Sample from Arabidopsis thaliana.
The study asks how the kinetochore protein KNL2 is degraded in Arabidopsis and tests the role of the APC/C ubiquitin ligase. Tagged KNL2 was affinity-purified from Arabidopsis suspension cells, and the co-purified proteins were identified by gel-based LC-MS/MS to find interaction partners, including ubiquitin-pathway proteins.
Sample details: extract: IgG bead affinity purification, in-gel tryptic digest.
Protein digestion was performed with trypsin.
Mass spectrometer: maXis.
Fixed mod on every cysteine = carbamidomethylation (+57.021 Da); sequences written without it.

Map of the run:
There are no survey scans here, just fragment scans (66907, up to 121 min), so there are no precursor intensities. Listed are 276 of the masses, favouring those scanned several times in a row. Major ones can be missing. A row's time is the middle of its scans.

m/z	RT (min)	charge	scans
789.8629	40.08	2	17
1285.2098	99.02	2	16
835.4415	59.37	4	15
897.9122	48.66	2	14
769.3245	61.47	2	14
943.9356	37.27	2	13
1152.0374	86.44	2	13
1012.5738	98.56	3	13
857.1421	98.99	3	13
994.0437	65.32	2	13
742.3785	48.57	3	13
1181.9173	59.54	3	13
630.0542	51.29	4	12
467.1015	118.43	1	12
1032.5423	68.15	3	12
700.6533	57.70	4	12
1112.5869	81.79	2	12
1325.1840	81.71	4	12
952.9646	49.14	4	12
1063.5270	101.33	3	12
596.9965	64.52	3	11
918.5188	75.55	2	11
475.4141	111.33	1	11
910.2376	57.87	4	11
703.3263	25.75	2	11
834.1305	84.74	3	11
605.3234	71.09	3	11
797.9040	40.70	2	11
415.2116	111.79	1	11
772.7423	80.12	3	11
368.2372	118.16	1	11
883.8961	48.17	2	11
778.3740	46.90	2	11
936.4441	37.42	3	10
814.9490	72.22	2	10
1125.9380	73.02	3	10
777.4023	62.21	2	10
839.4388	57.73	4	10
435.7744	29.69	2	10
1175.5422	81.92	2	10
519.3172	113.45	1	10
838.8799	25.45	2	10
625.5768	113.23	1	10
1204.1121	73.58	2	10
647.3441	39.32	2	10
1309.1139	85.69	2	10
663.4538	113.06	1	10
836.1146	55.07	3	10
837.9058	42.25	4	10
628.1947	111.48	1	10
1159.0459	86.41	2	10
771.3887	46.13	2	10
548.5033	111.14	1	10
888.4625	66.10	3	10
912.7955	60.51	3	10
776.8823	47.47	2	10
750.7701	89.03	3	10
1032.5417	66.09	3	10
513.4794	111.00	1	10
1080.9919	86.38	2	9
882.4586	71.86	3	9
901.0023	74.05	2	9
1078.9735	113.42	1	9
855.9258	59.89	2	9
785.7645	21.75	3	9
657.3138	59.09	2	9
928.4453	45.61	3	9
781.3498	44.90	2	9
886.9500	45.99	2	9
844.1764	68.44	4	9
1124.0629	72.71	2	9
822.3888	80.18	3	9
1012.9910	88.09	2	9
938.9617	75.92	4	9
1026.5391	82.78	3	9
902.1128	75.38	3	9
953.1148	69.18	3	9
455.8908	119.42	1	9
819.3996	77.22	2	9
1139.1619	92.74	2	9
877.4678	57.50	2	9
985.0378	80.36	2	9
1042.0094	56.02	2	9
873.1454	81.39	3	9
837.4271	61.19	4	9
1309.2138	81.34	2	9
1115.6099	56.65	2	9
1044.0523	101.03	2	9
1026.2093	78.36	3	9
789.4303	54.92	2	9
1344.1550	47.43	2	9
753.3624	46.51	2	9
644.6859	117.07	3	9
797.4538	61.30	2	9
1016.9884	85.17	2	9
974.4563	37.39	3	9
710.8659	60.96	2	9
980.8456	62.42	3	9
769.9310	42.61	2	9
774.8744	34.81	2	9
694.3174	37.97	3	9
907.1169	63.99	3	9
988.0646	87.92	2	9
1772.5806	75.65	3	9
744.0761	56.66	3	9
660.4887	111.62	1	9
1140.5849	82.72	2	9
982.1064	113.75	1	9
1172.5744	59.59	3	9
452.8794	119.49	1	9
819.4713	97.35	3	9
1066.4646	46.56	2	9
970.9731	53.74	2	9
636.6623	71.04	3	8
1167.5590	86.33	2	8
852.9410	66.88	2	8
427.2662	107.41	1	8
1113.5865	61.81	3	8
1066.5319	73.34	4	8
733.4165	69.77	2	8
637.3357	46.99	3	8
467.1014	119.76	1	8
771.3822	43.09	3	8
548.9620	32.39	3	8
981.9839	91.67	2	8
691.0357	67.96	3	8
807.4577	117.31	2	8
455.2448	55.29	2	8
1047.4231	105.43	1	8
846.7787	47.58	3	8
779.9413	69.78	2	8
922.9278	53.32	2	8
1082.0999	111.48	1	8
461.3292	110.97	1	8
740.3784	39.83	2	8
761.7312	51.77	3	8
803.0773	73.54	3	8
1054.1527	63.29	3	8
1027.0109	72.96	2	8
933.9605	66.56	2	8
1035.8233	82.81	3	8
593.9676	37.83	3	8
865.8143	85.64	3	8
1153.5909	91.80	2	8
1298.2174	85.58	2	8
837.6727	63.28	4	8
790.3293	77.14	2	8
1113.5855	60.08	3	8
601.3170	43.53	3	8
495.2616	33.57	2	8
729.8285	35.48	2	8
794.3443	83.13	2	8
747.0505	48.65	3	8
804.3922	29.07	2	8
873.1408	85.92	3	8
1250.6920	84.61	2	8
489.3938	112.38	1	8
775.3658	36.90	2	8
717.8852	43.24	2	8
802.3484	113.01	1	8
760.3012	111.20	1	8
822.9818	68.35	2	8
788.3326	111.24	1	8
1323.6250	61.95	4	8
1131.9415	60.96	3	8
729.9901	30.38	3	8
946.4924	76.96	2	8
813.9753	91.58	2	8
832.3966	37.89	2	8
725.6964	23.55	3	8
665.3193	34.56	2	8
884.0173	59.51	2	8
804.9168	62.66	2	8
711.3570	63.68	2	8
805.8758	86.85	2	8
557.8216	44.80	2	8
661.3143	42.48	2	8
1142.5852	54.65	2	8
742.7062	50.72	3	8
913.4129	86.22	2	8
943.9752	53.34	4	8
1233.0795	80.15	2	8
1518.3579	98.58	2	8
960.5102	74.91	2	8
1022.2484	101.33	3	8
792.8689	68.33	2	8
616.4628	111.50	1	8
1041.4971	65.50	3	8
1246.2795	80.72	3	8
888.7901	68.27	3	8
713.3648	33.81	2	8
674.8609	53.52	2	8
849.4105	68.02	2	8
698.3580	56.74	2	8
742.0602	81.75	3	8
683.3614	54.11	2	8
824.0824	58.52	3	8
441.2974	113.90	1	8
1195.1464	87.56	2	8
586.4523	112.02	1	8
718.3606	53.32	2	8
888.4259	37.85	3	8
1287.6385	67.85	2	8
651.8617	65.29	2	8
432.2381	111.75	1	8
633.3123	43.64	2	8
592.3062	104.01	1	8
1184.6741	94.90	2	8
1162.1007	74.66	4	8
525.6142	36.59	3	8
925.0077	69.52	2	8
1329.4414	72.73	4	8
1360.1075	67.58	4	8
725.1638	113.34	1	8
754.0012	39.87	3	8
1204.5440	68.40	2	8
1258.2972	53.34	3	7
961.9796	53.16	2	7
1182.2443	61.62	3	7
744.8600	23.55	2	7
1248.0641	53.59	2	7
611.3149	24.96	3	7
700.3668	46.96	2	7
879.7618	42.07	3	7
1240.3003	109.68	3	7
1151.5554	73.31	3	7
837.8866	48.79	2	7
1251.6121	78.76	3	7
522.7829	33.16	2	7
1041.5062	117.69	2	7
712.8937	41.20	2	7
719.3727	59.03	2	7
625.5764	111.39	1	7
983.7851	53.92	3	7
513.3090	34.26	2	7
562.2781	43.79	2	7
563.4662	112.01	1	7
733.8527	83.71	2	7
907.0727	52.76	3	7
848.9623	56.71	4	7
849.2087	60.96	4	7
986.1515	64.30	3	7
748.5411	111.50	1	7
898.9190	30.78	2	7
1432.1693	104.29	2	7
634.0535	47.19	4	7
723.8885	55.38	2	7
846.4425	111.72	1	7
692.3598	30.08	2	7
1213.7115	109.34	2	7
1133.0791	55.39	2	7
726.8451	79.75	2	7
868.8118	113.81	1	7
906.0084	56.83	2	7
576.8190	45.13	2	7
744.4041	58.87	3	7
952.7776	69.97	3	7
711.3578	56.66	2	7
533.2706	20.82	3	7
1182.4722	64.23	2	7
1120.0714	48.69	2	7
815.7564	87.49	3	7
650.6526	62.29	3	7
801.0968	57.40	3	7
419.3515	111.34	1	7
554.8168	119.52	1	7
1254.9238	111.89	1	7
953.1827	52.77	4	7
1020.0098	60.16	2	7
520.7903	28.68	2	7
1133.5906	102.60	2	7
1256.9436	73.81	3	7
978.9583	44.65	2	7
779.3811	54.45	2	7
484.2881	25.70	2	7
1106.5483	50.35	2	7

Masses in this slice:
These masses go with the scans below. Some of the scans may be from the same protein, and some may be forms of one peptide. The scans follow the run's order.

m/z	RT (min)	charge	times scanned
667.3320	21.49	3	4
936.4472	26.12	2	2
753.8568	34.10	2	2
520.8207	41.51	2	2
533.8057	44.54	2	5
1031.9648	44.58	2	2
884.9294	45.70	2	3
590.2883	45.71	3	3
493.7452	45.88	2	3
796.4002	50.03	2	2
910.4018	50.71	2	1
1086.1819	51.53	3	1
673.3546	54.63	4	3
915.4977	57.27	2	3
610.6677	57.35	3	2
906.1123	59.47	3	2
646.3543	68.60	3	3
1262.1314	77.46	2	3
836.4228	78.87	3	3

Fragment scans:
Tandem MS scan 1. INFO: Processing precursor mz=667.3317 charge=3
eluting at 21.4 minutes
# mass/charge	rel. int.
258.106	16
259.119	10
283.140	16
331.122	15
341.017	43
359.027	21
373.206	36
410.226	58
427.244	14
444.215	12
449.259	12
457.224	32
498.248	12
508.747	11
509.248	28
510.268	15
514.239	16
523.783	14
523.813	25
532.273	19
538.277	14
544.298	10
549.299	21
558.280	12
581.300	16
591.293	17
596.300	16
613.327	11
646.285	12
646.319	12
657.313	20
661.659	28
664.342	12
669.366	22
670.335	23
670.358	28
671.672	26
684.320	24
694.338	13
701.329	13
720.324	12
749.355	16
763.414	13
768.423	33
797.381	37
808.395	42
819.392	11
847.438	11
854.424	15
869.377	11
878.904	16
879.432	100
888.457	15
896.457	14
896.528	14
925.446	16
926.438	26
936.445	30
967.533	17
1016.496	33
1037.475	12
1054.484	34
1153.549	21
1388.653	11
Call: KVQEQPHVEQESAFSTR
Conf.: near certain
Fragment ions: 510.27 [y(4)], 538.28 [b(9)++], 581.30 [y(5)], 596.30 [b(5)-NH3], 613.33 [b(5)], 661.66 [parent-NH3+++], 694.34 [y(12)++], 701.33 [b(12)-H2O++], 749.36 [y(13)-H2O++], 797.38 [y(7)], 819.39 [b(14)++], 847.44 [b(7)], 925.45 [y(8)], 936.45 [y(16)++], 1054.48 [y(9)], 1153.55 [y(10)]

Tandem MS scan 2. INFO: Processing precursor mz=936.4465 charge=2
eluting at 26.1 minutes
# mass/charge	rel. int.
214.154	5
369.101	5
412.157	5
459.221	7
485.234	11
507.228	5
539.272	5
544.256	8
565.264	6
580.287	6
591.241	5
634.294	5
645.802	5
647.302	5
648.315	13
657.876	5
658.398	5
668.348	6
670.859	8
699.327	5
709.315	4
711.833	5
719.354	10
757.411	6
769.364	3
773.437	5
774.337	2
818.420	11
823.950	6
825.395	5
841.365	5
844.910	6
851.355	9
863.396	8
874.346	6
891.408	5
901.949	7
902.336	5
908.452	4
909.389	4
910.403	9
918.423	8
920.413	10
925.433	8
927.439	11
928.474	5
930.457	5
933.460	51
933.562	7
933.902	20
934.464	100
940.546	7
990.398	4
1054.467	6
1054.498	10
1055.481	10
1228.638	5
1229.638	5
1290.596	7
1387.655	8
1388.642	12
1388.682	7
Compared with scan 1, this peptide measures about 128.09 Da lighter. The peaks in common include scan 1's y(8) and y(9). Shifted by that mass: scan 1's b(5) to 485.23 (b(4) here), b(7) to 719.35 (b(6) here).
Call: VQEQPHVEQESAFSTR
Conf.: toss-up
Fragment ions: 485.23 [b(4)], 565.26 [b(5)-NH3], 645.80 [y(11)++], 668.35 [y(6)], 719.35 [b(6)], 818.42 [b(7)], 925.43 [y(8)], 927.44 [parent-H2O++], 1054.47 [y(9)], 1290.60 [y(11)], 1387.66 [y(12)]

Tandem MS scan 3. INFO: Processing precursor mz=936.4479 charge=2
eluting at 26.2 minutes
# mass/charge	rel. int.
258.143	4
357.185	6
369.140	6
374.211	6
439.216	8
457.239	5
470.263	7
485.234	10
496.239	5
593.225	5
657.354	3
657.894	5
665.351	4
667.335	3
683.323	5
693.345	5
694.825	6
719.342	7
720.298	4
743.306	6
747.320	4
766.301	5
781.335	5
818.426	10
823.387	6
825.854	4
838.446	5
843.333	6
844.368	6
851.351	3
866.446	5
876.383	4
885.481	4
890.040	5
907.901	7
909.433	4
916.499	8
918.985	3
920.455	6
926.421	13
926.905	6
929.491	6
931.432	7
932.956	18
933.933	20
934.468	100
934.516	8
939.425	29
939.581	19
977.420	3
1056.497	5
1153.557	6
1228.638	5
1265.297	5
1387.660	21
Call: VQEQPHVEQESAFSTR
Conf.: toss-up
Fragment ions: 457.24 [a(4)], 485.23 [b(4)], 719.34 [b(6)], 818.43 [b(7)], 1153.56 [y(10)], 1387.66 [y(12)]

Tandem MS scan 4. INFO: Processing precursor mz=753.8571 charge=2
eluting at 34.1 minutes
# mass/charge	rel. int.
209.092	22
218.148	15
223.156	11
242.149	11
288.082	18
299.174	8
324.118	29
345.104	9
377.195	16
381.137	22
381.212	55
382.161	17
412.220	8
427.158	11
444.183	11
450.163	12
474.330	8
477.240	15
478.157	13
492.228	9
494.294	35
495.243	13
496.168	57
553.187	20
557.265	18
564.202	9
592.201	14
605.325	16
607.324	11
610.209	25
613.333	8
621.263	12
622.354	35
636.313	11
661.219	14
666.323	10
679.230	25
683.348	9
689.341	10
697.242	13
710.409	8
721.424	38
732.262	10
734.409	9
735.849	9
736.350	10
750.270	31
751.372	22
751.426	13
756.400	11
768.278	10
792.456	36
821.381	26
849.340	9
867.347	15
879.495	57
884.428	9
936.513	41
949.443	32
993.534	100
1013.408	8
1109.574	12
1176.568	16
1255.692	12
Call: EPDGDGGSAVQLYAK
Conf.: near certain
Fragment ions: 209.09 [b(2)-H2O], 218.15 [y(2)], 242.15 [internal QL], 288.08 [internal DGD], 324.12 [b(3)-H2O], 345.10 [internal DGDG], 381.14 [b(4)-H2O], 381.21 [y(3)], 494.29 [y(4)], 496.17 [b(5)-H2O], 553.19 [b(6)-H2O], 605.33 [y(5)-NH3], 610.21 [b(7)-H2O], 622.35 [y(5)], 689.34 [y(14)++], 697.24 [b(8)-H2O], 721.42 [y(6)], 768.28 [b(9)-H2O], 792.46 [y(7)], 867.35 [b(10)-H2O], 879.50 [y(8)], 936.51 [y(9)], 993.53 [y(10)], 1013.41 [b(11)]
Looks chimeric with: SNQNIQTVEDMAR, 2+, precursor 753.35. Ions: 377.20 [y(3)], 444.18 [b(4)], 557.27 [b(5)], 621.26 [y(5)], 821.38 [y(7)], 949.44 [y(8)], 1176.57 [y(10)]

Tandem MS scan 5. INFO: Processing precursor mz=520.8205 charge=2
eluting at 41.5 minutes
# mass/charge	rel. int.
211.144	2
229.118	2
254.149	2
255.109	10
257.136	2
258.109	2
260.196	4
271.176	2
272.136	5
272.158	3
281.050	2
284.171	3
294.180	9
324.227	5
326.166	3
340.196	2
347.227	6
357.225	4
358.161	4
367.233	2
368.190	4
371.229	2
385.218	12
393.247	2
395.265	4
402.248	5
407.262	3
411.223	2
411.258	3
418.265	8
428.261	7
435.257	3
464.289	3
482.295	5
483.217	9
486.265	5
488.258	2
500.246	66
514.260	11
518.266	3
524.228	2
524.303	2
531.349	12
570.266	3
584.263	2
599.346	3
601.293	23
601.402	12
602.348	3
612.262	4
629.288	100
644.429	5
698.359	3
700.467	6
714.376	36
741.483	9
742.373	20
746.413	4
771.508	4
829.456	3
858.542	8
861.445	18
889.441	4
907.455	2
Call: VAEPILASLK
Conf.: very likely
Fragment ions: 260.20 [y(2)], 272.16 [a(3)], 347.23 [y(3)], 418.27 [y(4)], 531.35 [y(5)], 644.43 [y(6)], 741.48 [y(7)]

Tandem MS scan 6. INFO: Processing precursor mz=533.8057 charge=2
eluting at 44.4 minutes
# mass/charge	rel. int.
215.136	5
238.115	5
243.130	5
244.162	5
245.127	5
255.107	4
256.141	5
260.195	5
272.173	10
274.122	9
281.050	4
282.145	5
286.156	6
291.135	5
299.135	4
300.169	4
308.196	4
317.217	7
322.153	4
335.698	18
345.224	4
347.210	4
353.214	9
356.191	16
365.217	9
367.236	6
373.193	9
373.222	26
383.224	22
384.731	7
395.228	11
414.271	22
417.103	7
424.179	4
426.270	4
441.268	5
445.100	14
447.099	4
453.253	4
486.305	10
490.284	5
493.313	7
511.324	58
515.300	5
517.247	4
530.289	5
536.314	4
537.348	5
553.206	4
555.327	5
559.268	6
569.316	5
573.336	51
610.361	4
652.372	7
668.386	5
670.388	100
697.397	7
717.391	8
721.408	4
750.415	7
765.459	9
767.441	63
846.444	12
Call: LWPPSLPTR
Conf.: near certain
Fragment ions: 272.17 [a(2)], 282.15 [internal PPS], 300.17 [b(2)], 335.70 [y(6)++], 356.19 [y(3)-NH3], 373.22 [y(3)], 395.23 [internal PPSL], 486.31 [y(4)], 555.33 [y(5)-H2O], 573.34 [y(5)], 652.37 [y(6)-H2O], 670.39 [y(6)], 750.42 [y(7)-NH3], 767.44 [y(7)]

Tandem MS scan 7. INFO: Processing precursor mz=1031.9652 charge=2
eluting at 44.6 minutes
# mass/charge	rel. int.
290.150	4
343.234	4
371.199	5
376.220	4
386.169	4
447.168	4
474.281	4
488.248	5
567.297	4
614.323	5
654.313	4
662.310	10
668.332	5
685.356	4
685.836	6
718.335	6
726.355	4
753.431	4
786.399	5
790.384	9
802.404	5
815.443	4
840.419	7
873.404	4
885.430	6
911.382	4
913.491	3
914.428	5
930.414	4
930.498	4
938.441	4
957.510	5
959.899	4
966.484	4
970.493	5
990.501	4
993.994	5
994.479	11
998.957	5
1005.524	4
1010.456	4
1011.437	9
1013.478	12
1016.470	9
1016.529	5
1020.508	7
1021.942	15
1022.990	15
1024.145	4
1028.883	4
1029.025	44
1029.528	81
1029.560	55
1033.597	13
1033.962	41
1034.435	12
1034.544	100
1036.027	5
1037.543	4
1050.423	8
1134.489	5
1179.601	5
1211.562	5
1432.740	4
Call: LQEIWDEVGESDDERDK
Conf.: very likely
Fragment ions: 371.20 [b(3)], 662.31 [y(5)], 911.38 [y(15)++], 914.43 [b(7)], 1013.48 [b(8)], 1050.42 [y(9)]

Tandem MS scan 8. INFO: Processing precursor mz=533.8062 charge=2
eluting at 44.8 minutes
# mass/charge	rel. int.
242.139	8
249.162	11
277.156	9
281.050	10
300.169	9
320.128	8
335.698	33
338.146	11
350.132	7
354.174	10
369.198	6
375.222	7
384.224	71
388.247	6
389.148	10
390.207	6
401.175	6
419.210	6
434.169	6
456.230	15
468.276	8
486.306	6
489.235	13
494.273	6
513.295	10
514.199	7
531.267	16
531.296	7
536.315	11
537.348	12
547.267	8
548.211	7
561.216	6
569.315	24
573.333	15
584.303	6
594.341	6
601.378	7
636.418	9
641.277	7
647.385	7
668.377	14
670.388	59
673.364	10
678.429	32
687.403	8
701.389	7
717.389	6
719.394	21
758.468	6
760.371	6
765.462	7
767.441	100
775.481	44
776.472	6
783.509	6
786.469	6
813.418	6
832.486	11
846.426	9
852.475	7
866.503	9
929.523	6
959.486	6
The same precursor as scan 6 and at about the same time. The peaks in common include scan 6's b(2), y(4), y(5), y(6), y(6)++ and y(7).
Call: LWPPSLPTR
Conf.: near certain
Fragment ions: 300.17 [b(2)], 335.70 [y(6)++], 375.22 [y(7)-H2O++], 384.22 [y(7)++], 486.31 [y(4)], 494.27 [b(4)], 573.33 [y(5)], 670.39 [y(6)], 767.44 [y(7)]

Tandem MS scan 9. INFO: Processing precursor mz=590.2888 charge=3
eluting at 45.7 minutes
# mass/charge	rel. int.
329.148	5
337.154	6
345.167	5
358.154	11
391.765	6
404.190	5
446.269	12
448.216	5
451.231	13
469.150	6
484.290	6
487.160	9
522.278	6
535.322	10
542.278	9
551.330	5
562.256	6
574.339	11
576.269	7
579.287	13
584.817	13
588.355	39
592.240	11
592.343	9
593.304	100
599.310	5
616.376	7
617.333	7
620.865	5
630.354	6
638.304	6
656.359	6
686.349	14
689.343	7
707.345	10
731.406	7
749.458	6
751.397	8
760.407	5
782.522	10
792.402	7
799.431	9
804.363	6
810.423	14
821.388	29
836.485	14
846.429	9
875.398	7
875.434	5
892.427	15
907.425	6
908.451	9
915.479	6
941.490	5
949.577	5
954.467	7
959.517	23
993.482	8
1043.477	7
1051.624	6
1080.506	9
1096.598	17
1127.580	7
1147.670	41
Call: IEDIAFSTANQQFER
Conf.: near certain
Fragment ions: 345.17 [y(5)-H2O++], 358.15 [b(3)], 404.19 [internal QQF], 451.23 [y(3)], 542.28 [b(5)], 562.26 [y(4)-NH3], 579.29 [y(4)], 689.34 [b(6)], 707.35 [y(5)], 804.36 [y(6)-NH3], 821.39 [y(6)], 875.40 [y(7)-NH3], 892.43 [y(7)], 993.48 [y(8)], 1080.51 [y(9)]

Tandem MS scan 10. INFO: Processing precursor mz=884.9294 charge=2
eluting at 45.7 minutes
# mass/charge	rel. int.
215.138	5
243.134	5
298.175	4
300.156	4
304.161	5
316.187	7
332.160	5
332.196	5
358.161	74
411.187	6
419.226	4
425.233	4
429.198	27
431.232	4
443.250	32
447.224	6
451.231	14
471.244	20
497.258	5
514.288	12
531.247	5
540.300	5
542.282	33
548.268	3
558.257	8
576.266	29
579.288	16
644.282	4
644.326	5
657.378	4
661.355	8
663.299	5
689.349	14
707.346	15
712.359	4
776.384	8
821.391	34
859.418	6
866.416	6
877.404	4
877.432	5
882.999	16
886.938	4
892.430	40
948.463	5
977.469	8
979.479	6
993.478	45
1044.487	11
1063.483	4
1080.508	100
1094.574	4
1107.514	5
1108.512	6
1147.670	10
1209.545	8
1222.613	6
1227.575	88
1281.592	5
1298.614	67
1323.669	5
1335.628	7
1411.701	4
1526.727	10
Same neutral mass as scan 9, at another charge and at about the same time. Recurring here: scan 9's b(6), y(3), y(4), y(5), y(6), y(7), y(8) and y(9).
Call: IEDIAFSTANQQFER
Conf.: near certain
Fragment ions: 215.14 [a(2)], 243.13 [b(2)], 300.16 [internal DIA], 304.16 [y(2)], 332.20 [internal IAF], 358.16 [b(3)], 419.23 [internal IAFS], 429.20 [internal EDIA], 443.25 [a(4)], 447.22 [internal DIAF], 451.23 [y(3)], 471.24 [b(4)], 514.29 [a(5)], 542.28 [b(5)], 579.29 [y(4)], 661.36 [a(6)], 689.35 [b(6)], 707.35 [y(5)], 776.38 [b(7)], 821.39 [y(6)], 859.42 [b(8)-H2O], 877.43 [b(8)], 892.43 [y(7)], 948.46 [b(9)], 993.48 [y(8)], 1063.48 [y(9)-NH3], 1080.51 [y(9)], 1227.58 [y(10)], 1281.59 [y(11)-NH3], 1298.61 [y(11)], 1411.70 [y(12)], 1526.73 [y(13)]

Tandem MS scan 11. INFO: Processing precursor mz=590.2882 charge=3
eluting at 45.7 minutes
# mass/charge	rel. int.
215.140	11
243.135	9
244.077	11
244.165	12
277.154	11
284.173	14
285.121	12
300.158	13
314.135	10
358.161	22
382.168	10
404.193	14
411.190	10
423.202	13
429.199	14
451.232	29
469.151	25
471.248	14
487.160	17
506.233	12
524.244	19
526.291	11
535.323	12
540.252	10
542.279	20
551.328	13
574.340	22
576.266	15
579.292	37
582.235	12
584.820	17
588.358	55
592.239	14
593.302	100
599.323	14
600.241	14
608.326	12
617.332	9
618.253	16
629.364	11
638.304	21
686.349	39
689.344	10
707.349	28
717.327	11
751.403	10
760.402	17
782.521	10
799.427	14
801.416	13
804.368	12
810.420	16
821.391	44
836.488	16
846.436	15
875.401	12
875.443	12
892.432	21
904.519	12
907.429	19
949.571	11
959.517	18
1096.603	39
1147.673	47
Same neutral mass as scan 10, in a different charge state and at about the same time. Recurring here: that scan's b(4), b(5), b(6), y(3), y(4), y(5), y(6) and y(7).
Call: IEDIAFSTANQQFER
Conf.: near certain
Fragment ions: 215.14 [a(2)], 243.14 [b(2)], 300.16 [internal DIA], 358.16 [b(3)], 404.19 [internal QQF], 429.20 [internal EDIA], 451.23 [y(3)], 471.25 [b(4)], 542.28 [b(5)], 579.29 [y(4)], 689.34 [b(6)], 707.35 [y(5)], 804.37 [y(6)-NH3], 821.39 [y(6)], 875.40 [y(7)-NH3], 892.43 [y(7)]

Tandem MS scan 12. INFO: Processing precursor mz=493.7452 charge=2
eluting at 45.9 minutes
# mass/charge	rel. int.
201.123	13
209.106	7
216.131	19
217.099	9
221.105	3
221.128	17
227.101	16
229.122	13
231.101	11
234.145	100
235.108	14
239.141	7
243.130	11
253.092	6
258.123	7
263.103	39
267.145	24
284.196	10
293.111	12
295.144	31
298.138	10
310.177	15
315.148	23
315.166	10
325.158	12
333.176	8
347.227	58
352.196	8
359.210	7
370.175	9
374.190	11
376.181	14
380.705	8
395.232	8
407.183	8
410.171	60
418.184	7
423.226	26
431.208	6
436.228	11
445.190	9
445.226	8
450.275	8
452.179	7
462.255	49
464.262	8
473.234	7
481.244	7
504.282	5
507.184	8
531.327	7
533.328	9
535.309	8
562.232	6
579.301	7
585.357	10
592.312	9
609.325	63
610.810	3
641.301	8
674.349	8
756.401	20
Call: ETFFDISK
Conf.: near certain
Fragment ions: 216.13 [y(2)-H2O], 231.10 [b(2)], 234.15 [y(2)], 347.23 [y(3)], 410.17 [internal FFD], 445.23 [y(4)-NH3], 462.26 [y(4)], 609.33 [y(5)], 756.40 [y(6)]

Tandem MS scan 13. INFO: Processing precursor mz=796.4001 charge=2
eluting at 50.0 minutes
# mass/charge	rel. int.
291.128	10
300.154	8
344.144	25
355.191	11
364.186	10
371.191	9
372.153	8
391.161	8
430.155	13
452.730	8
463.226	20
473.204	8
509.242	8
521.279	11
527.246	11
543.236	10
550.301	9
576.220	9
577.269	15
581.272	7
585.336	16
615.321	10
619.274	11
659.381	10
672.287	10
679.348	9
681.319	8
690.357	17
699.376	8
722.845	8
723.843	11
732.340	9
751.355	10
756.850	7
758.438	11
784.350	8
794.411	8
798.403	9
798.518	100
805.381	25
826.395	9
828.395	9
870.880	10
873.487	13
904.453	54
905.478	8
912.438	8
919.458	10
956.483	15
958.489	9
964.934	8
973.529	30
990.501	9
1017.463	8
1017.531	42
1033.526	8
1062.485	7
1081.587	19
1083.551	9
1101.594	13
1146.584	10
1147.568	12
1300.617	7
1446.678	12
Call: LDDFQSQLQELQK
Conf.: very likely
Fragment ions: 344.14 [b(3)], 473.20 [b(4)-H2O], 619.27 [b(5)], 758.44 [y(6)], 973.53 [y(8)], 1101.59 [y(9)]

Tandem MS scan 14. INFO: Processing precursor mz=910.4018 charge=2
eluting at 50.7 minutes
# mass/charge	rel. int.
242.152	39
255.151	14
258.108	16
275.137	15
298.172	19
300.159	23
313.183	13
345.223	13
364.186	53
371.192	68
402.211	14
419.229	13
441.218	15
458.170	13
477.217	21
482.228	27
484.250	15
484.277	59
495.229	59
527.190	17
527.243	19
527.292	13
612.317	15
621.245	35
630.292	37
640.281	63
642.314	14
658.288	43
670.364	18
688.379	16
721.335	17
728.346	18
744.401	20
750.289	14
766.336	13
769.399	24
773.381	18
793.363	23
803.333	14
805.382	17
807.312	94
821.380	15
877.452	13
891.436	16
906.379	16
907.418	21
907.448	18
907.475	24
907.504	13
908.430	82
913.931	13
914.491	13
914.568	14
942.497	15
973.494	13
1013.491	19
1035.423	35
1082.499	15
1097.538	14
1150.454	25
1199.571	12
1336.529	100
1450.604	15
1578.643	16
Against scan 7, this peptide measures about 243.13 Da lighter. Shared peaks include scan 7's b(3) and b(8). Moved by the same mass: scan 7's y(9) to 807.31 (y(7) here).
Call: LQEIWDEVGESDDER
Conf.: near certain
Fragment ions: 242.15 [b(2)], 371.19 [b(3)], 484.28 [b(4)], 621.25 [y(5)], 670.36 [b(5)], 750.29 [y(6)], 807.31 [y(7)], 906.38 [y(8)], 1013.49 [b(8)], 1035.42 [y(9)], 1150.45 [y(10)], 1199.57 [b(10)], 1336.53 [y(11)], 1578.64 [y(13)]

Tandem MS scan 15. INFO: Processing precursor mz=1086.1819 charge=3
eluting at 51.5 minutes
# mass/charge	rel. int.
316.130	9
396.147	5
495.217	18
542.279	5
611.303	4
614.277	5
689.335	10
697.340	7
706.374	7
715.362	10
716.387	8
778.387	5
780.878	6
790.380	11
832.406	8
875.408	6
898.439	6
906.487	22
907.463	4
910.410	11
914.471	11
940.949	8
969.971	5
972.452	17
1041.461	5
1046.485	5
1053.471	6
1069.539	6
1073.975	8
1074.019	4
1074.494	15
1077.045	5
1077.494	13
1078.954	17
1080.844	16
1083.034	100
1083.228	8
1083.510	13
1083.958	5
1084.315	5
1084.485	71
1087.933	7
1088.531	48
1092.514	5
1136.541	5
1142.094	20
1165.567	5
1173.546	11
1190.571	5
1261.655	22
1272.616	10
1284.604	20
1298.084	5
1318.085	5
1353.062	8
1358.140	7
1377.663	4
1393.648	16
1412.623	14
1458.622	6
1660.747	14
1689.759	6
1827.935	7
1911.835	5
Call: IEDIAFSTANQQFEREPDGDGGSAVQLYAK
Conf.: very likely
Fragment ions: 542.28 [b(5)], 689.34 [y(14)++], 969.97 [y(18)++], 1046.49 [b(18)++], 1165.57 [y(12)], 1173.55 [b(11)-NH3], 1190.57 [b(11)], 1284.60 [y(24)++], 1318.09 [b(25)++], 1358.14 [y(25)++], 1377.66 [y(14)], 1393.65 [y(26)++]

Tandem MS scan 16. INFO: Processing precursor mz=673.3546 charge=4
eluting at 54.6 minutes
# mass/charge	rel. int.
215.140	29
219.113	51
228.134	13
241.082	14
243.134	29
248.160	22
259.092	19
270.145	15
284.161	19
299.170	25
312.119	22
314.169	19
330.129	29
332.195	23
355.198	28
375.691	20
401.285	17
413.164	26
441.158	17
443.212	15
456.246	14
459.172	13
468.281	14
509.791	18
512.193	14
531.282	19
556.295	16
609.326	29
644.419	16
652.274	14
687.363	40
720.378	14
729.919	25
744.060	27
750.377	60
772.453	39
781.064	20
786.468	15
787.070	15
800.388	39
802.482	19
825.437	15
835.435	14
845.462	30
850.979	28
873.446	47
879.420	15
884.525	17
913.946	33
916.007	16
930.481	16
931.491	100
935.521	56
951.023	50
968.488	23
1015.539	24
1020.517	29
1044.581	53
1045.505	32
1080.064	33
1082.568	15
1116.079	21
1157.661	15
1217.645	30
Call: AFIEAEEAEELLKPLKEPGNAYTK
Conf.: near certain
Fragment ions: 219.11 [b(2)], 248.16 [y(2)], 312.12 [internal EAE-H2O], 314.17 [internal IEA], 330.13 [internal EAE], 332.20 [b(3)], 355.20 [internal KEP], 375.69 [y(7)++], 443.21 [internal IEAE], 459.17 [internal EAEE], 468.28 [internal PLKE], 609.33 [y(11)++], 720.38 [y(19)+++], 729.92 [y(13)++], 744.06 [y(20)+++], 750.38 [y(7)], 786.47 [y(14)++], 787.07 [y(21)+++], 850.98 [y(15)++], 879.42 [y(8)], 951.02 [y(17)++], 1015.54 [y(18)++], 1080.06 [y(19)++], 1217.65 [y(11)]

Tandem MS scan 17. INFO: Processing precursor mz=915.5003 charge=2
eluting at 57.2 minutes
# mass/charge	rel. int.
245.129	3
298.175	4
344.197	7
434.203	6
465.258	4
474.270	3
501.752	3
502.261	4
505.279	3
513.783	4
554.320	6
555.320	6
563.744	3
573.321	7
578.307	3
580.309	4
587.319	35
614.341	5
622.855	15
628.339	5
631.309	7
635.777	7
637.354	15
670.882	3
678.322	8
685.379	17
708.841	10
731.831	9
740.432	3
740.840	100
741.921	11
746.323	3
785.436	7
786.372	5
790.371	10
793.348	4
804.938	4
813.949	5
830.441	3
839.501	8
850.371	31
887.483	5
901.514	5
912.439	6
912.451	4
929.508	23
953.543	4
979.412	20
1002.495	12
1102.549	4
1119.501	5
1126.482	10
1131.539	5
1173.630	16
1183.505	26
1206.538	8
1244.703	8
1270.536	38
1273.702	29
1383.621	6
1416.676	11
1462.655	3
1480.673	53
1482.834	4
Call: AFIEAEEAEELLKPLK
Conf.: toss-up
Fragment ions: 685.38 [y(12)++], 790.37 [b(7)], 1119.50 [b(10)]

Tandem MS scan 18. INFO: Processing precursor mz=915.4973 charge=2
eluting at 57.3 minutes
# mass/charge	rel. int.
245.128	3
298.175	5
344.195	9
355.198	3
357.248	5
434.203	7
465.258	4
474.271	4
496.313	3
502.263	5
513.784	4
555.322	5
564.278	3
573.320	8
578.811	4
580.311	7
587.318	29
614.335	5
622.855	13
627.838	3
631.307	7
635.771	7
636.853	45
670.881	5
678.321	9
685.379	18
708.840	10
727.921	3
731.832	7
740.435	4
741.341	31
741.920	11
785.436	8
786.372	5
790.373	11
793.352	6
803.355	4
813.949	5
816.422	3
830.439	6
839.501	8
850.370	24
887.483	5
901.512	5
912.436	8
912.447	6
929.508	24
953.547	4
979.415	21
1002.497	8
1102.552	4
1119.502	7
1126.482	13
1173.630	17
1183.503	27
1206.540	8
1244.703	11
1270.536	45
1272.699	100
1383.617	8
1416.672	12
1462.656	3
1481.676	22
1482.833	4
Call: AFIEAEEAEELLKPLK
Conf.: very likely
Fragment ions: 357.25 [y(3)], 685.38 [y(12)++], 790.37 [b(7)], 1119.50 [b(10)]

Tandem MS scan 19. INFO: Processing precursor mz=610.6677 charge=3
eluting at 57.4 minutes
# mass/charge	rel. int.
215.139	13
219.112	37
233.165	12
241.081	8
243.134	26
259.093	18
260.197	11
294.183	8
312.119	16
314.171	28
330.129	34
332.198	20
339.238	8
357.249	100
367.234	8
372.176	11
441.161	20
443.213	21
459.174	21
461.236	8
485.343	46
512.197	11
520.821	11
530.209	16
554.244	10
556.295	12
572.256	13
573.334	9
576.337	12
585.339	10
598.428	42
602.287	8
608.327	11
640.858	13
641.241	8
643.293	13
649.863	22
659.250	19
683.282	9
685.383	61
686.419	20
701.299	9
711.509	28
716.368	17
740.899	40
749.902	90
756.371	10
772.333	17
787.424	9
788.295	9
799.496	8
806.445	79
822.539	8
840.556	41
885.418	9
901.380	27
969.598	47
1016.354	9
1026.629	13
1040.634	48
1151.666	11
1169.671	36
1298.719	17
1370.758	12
Compared with scan 16, the neutral mass is about 860.41 Da lighter. Shared peaks include scan 16's b(2) and b(3). Moved by the same mass, divided by the ion's charge: scan 16's y(17)++ to 520.82 (y(9)++ here), y(18)++ to 585.34 (y(10)++ here), y(19)++ to 649.86 (y(11)++ here).
Call: AFIEAEEAEELLKPLK
Conf.: near certain
Fragment ions: 215.14 [internal IE-CO], 219.11 [b(2)], 241.08 [internal EE-H2O], 243.13 [internal IE], 259.09 [internal EE], 260.20 [y(2)], 312.12 [internal EAE-H2O], 314.17 [internal IEA], 330.13 [internal EAE], 332.20 [b(3)], 339.24 [y(3)-H2O], 357.25 [y(3)], 372.18 [internal EEL], 443.21 [internal IEAE], 459.17 [internal EAEE], 461.24 [b(4)], 485.34 [y(4)], 520.82 [y(9)++], 576.34 [y(10)-H2O++], 585.34 [y(10)++], 598.43 [y(5)], 640.86 [y(11)-H2O++], 649.86 [y(11)++], 685.38 [y(12)++], 711.51 [y(6)], 740.90 [y(13)-H2O++], 749.90 [y(13)++], 806.45 [y(14)++], 822.54 [y(7)-H2O], 840.56 [y(7)], 969.60 [y(8)], 1040.63 [y(9)], 1151.67 [y(10)-H2O], 1169.67 [y(10)], 1298.72 [y(11)]

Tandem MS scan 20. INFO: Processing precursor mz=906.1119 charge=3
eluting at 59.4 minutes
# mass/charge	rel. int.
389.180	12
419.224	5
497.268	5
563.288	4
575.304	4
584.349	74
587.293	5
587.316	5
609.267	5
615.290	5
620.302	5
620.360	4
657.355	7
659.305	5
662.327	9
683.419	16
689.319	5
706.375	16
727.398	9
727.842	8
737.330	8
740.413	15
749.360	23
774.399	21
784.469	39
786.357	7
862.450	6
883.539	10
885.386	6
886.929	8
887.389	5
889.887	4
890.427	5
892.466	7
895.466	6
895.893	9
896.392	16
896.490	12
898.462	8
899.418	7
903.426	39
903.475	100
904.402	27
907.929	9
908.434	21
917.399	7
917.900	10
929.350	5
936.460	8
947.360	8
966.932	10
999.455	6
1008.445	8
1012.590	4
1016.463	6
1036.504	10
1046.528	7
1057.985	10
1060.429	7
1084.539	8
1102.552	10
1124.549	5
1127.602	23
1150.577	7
Call: ELFDHVTCNISSSVDEVTVPGALAR
Conf.: very likely
Fragment ions: 584.35 [y(6)], 615.29 [b(10)++], 657.36 [y(13)++], 683.42 [y(7)], 784.47 [y(8)], 786.36 [b(14)-H2O++], 883.54 [y(9)], 917.40 [b(16)++], 917.90 [b(16)++ 13C], 966.93 [b(17)++], 1008.45 [b(18)-H2O++], 1012.59 [y(10)], 1057.99 [b(19)-H2O++], 1127.60 [y(11)]

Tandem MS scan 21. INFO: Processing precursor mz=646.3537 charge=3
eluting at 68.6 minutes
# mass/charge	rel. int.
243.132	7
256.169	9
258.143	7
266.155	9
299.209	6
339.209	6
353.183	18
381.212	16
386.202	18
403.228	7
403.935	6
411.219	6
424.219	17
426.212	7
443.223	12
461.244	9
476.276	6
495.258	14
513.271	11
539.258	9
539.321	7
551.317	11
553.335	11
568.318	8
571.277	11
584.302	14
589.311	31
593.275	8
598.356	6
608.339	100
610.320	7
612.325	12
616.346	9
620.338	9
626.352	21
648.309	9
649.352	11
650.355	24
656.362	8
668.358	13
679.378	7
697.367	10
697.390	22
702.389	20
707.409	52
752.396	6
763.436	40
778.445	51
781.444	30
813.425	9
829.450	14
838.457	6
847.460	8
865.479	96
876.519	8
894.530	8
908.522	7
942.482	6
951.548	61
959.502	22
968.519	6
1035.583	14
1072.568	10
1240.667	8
Call: EQLAAIAPALEQLWQQK
Conf.: near certain
Fragment ions: 258.14 [y(2)-NH3], 353.18 [b(3)-H2O], 386.20 [y(3)-NH3], 403.23 [y(3)], 424.22 [b(4)-H2O], 495.26 [b(5)-H2O], 513.27 [b(5)], 589.31 [y(4)], 598.36 [a(6)], 608.34 [b(6)-H2O], 612.33 [y(10)-NH3++], 626.35 [b(6)], 656.36 [y(11)++], 679.38 [b(7)-H2O], 697.39 [b(7)], 702.39 [y(5)], 813.43 [y(6)-NH3], 847.46 [b(9)-H2O], 865.48 [b(9)], 942.48 [y(7)-NH3], 959.50 [y(7)], 1072.57 [y(8)], 1240.67 [y(10)]

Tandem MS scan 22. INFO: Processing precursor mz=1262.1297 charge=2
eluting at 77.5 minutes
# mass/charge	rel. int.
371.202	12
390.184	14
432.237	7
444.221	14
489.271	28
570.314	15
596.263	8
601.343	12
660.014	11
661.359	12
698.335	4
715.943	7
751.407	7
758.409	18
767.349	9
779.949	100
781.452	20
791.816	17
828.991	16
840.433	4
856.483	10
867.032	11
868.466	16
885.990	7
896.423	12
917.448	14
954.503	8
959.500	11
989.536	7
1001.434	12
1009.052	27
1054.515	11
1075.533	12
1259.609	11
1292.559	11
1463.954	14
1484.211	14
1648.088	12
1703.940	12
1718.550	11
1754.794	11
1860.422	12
Call: AELLQTLSDANAELSSLTM[+15.9949]SLGDK
Conf.: toss-up
Fragment ions: 432.24 [y(4)], 767.35 [y(7)], 856.48 [b(8)], 1054.52 [y(10)], 1754.79 [y(17)]

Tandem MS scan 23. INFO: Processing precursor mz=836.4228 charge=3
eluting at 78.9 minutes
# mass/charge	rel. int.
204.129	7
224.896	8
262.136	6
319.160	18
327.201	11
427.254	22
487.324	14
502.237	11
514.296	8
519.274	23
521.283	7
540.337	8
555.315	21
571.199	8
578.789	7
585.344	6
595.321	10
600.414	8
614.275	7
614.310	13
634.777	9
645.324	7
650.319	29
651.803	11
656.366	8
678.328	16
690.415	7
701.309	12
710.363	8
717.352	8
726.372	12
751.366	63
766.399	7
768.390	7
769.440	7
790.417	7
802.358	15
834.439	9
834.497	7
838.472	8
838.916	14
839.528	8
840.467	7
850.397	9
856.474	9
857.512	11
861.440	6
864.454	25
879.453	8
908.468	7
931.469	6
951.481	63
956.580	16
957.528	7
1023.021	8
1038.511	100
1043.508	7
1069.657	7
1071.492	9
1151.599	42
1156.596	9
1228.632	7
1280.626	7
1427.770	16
Call: AELLQTLSDANAELSSLTMSLGDK
Conf.: near certain
Fragment ions: 262.14 [y(2)], 319.16 [y(3)], 427.25 [b(4)], 519.27 [y(5)], 555.32 [b(5)], 650.32 [y(6)], 656.37 [b(6)], 751.37 [y(7)], 769.44 [b(7)], 838.47 [b(8)-H2O], 856.47 [b(8)], 864.45 [y(8)], 951.48 [y(9)], 1038.51 [y(10)], 1151.60 [y(11)], 1156.60 [b(11)], 1280.63 [y(12)]

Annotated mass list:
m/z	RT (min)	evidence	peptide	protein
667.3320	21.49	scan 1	KVQEQPHVEQESAFSTR	MAP65-1
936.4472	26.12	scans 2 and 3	VQEQPHVEQESAFSTR (uncertain)	MAP65-1, if the peptide is right
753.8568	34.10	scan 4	EPDGDGGSAVQLYAK	RANGAP2
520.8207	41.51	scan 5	VAEPILASLK	RANGAP2
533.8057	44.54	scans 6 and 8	LWPPSLPTR	RANGAP2
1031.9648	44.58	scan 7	LQEIWDEVGESDDERDK	MAP65-1
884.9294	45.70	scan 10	IEDIAFSTANQQFER	RANGAP2
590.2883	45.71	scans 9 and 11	IEDIAFSTANQQFER	RANGAP2
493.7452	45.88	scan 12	ETFFDISK	RANGAP2
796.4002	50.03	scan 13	LDDFQSQLQELQK	MAP65-1
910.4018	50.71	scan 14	LQEIWDEVGESDDER	MAP65-1
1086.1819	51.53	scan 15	IEDIAFSTANQQFEREPDGDGGSAVQLYAK	RANGAP2
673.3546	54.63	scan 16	AFIEAEEAEELLKPLKEPGNAYTK	RANGAP2
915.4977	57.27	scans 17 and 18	AFIEAEEAEELLKPLK	RANGAP2
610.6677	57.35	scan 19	AFIEAEEAEELLKPLK	RANGAP2
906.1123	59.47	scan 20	ELFDHVTCNISSSVDEVTVPGALAR	MAP65-1
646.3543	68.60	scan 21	EQLAAIAPALEQLWQQK	MAP65-1
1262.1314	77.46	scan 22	AELLQTLSDANAELSSLTM[+15.9949]SLGDK (uncertain)	MAP65-1, if the peptide is right
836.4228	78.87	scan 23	AELLQTLSDANAELSSLTMSLGDK	MAP65-1

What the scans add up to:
- Scans 1, 7, 13, 14, 20, 21 and 23: 7 peptides of 65-kDa microtubule-associated protein 1 (MAP65-1, Q9FLP0). These scans cover residues 23-39, 64-87, 102-118, 160-172, 269-293 and 485-501 of its 587 residues. Scans 2, 3 and 22 may belong here too.
- Scans 4, 5, 6, 8, 9, 10, 11, 12, 15, 16, 18 and 19: 8 peptides of RAN GTPase-activating protein 2 (RANGAP2, Q9M651). These scans cover residues 16-24, 60-89, 122-129, 133-156 and 171-180 of its 545 residues. Scan 17 may belong here too.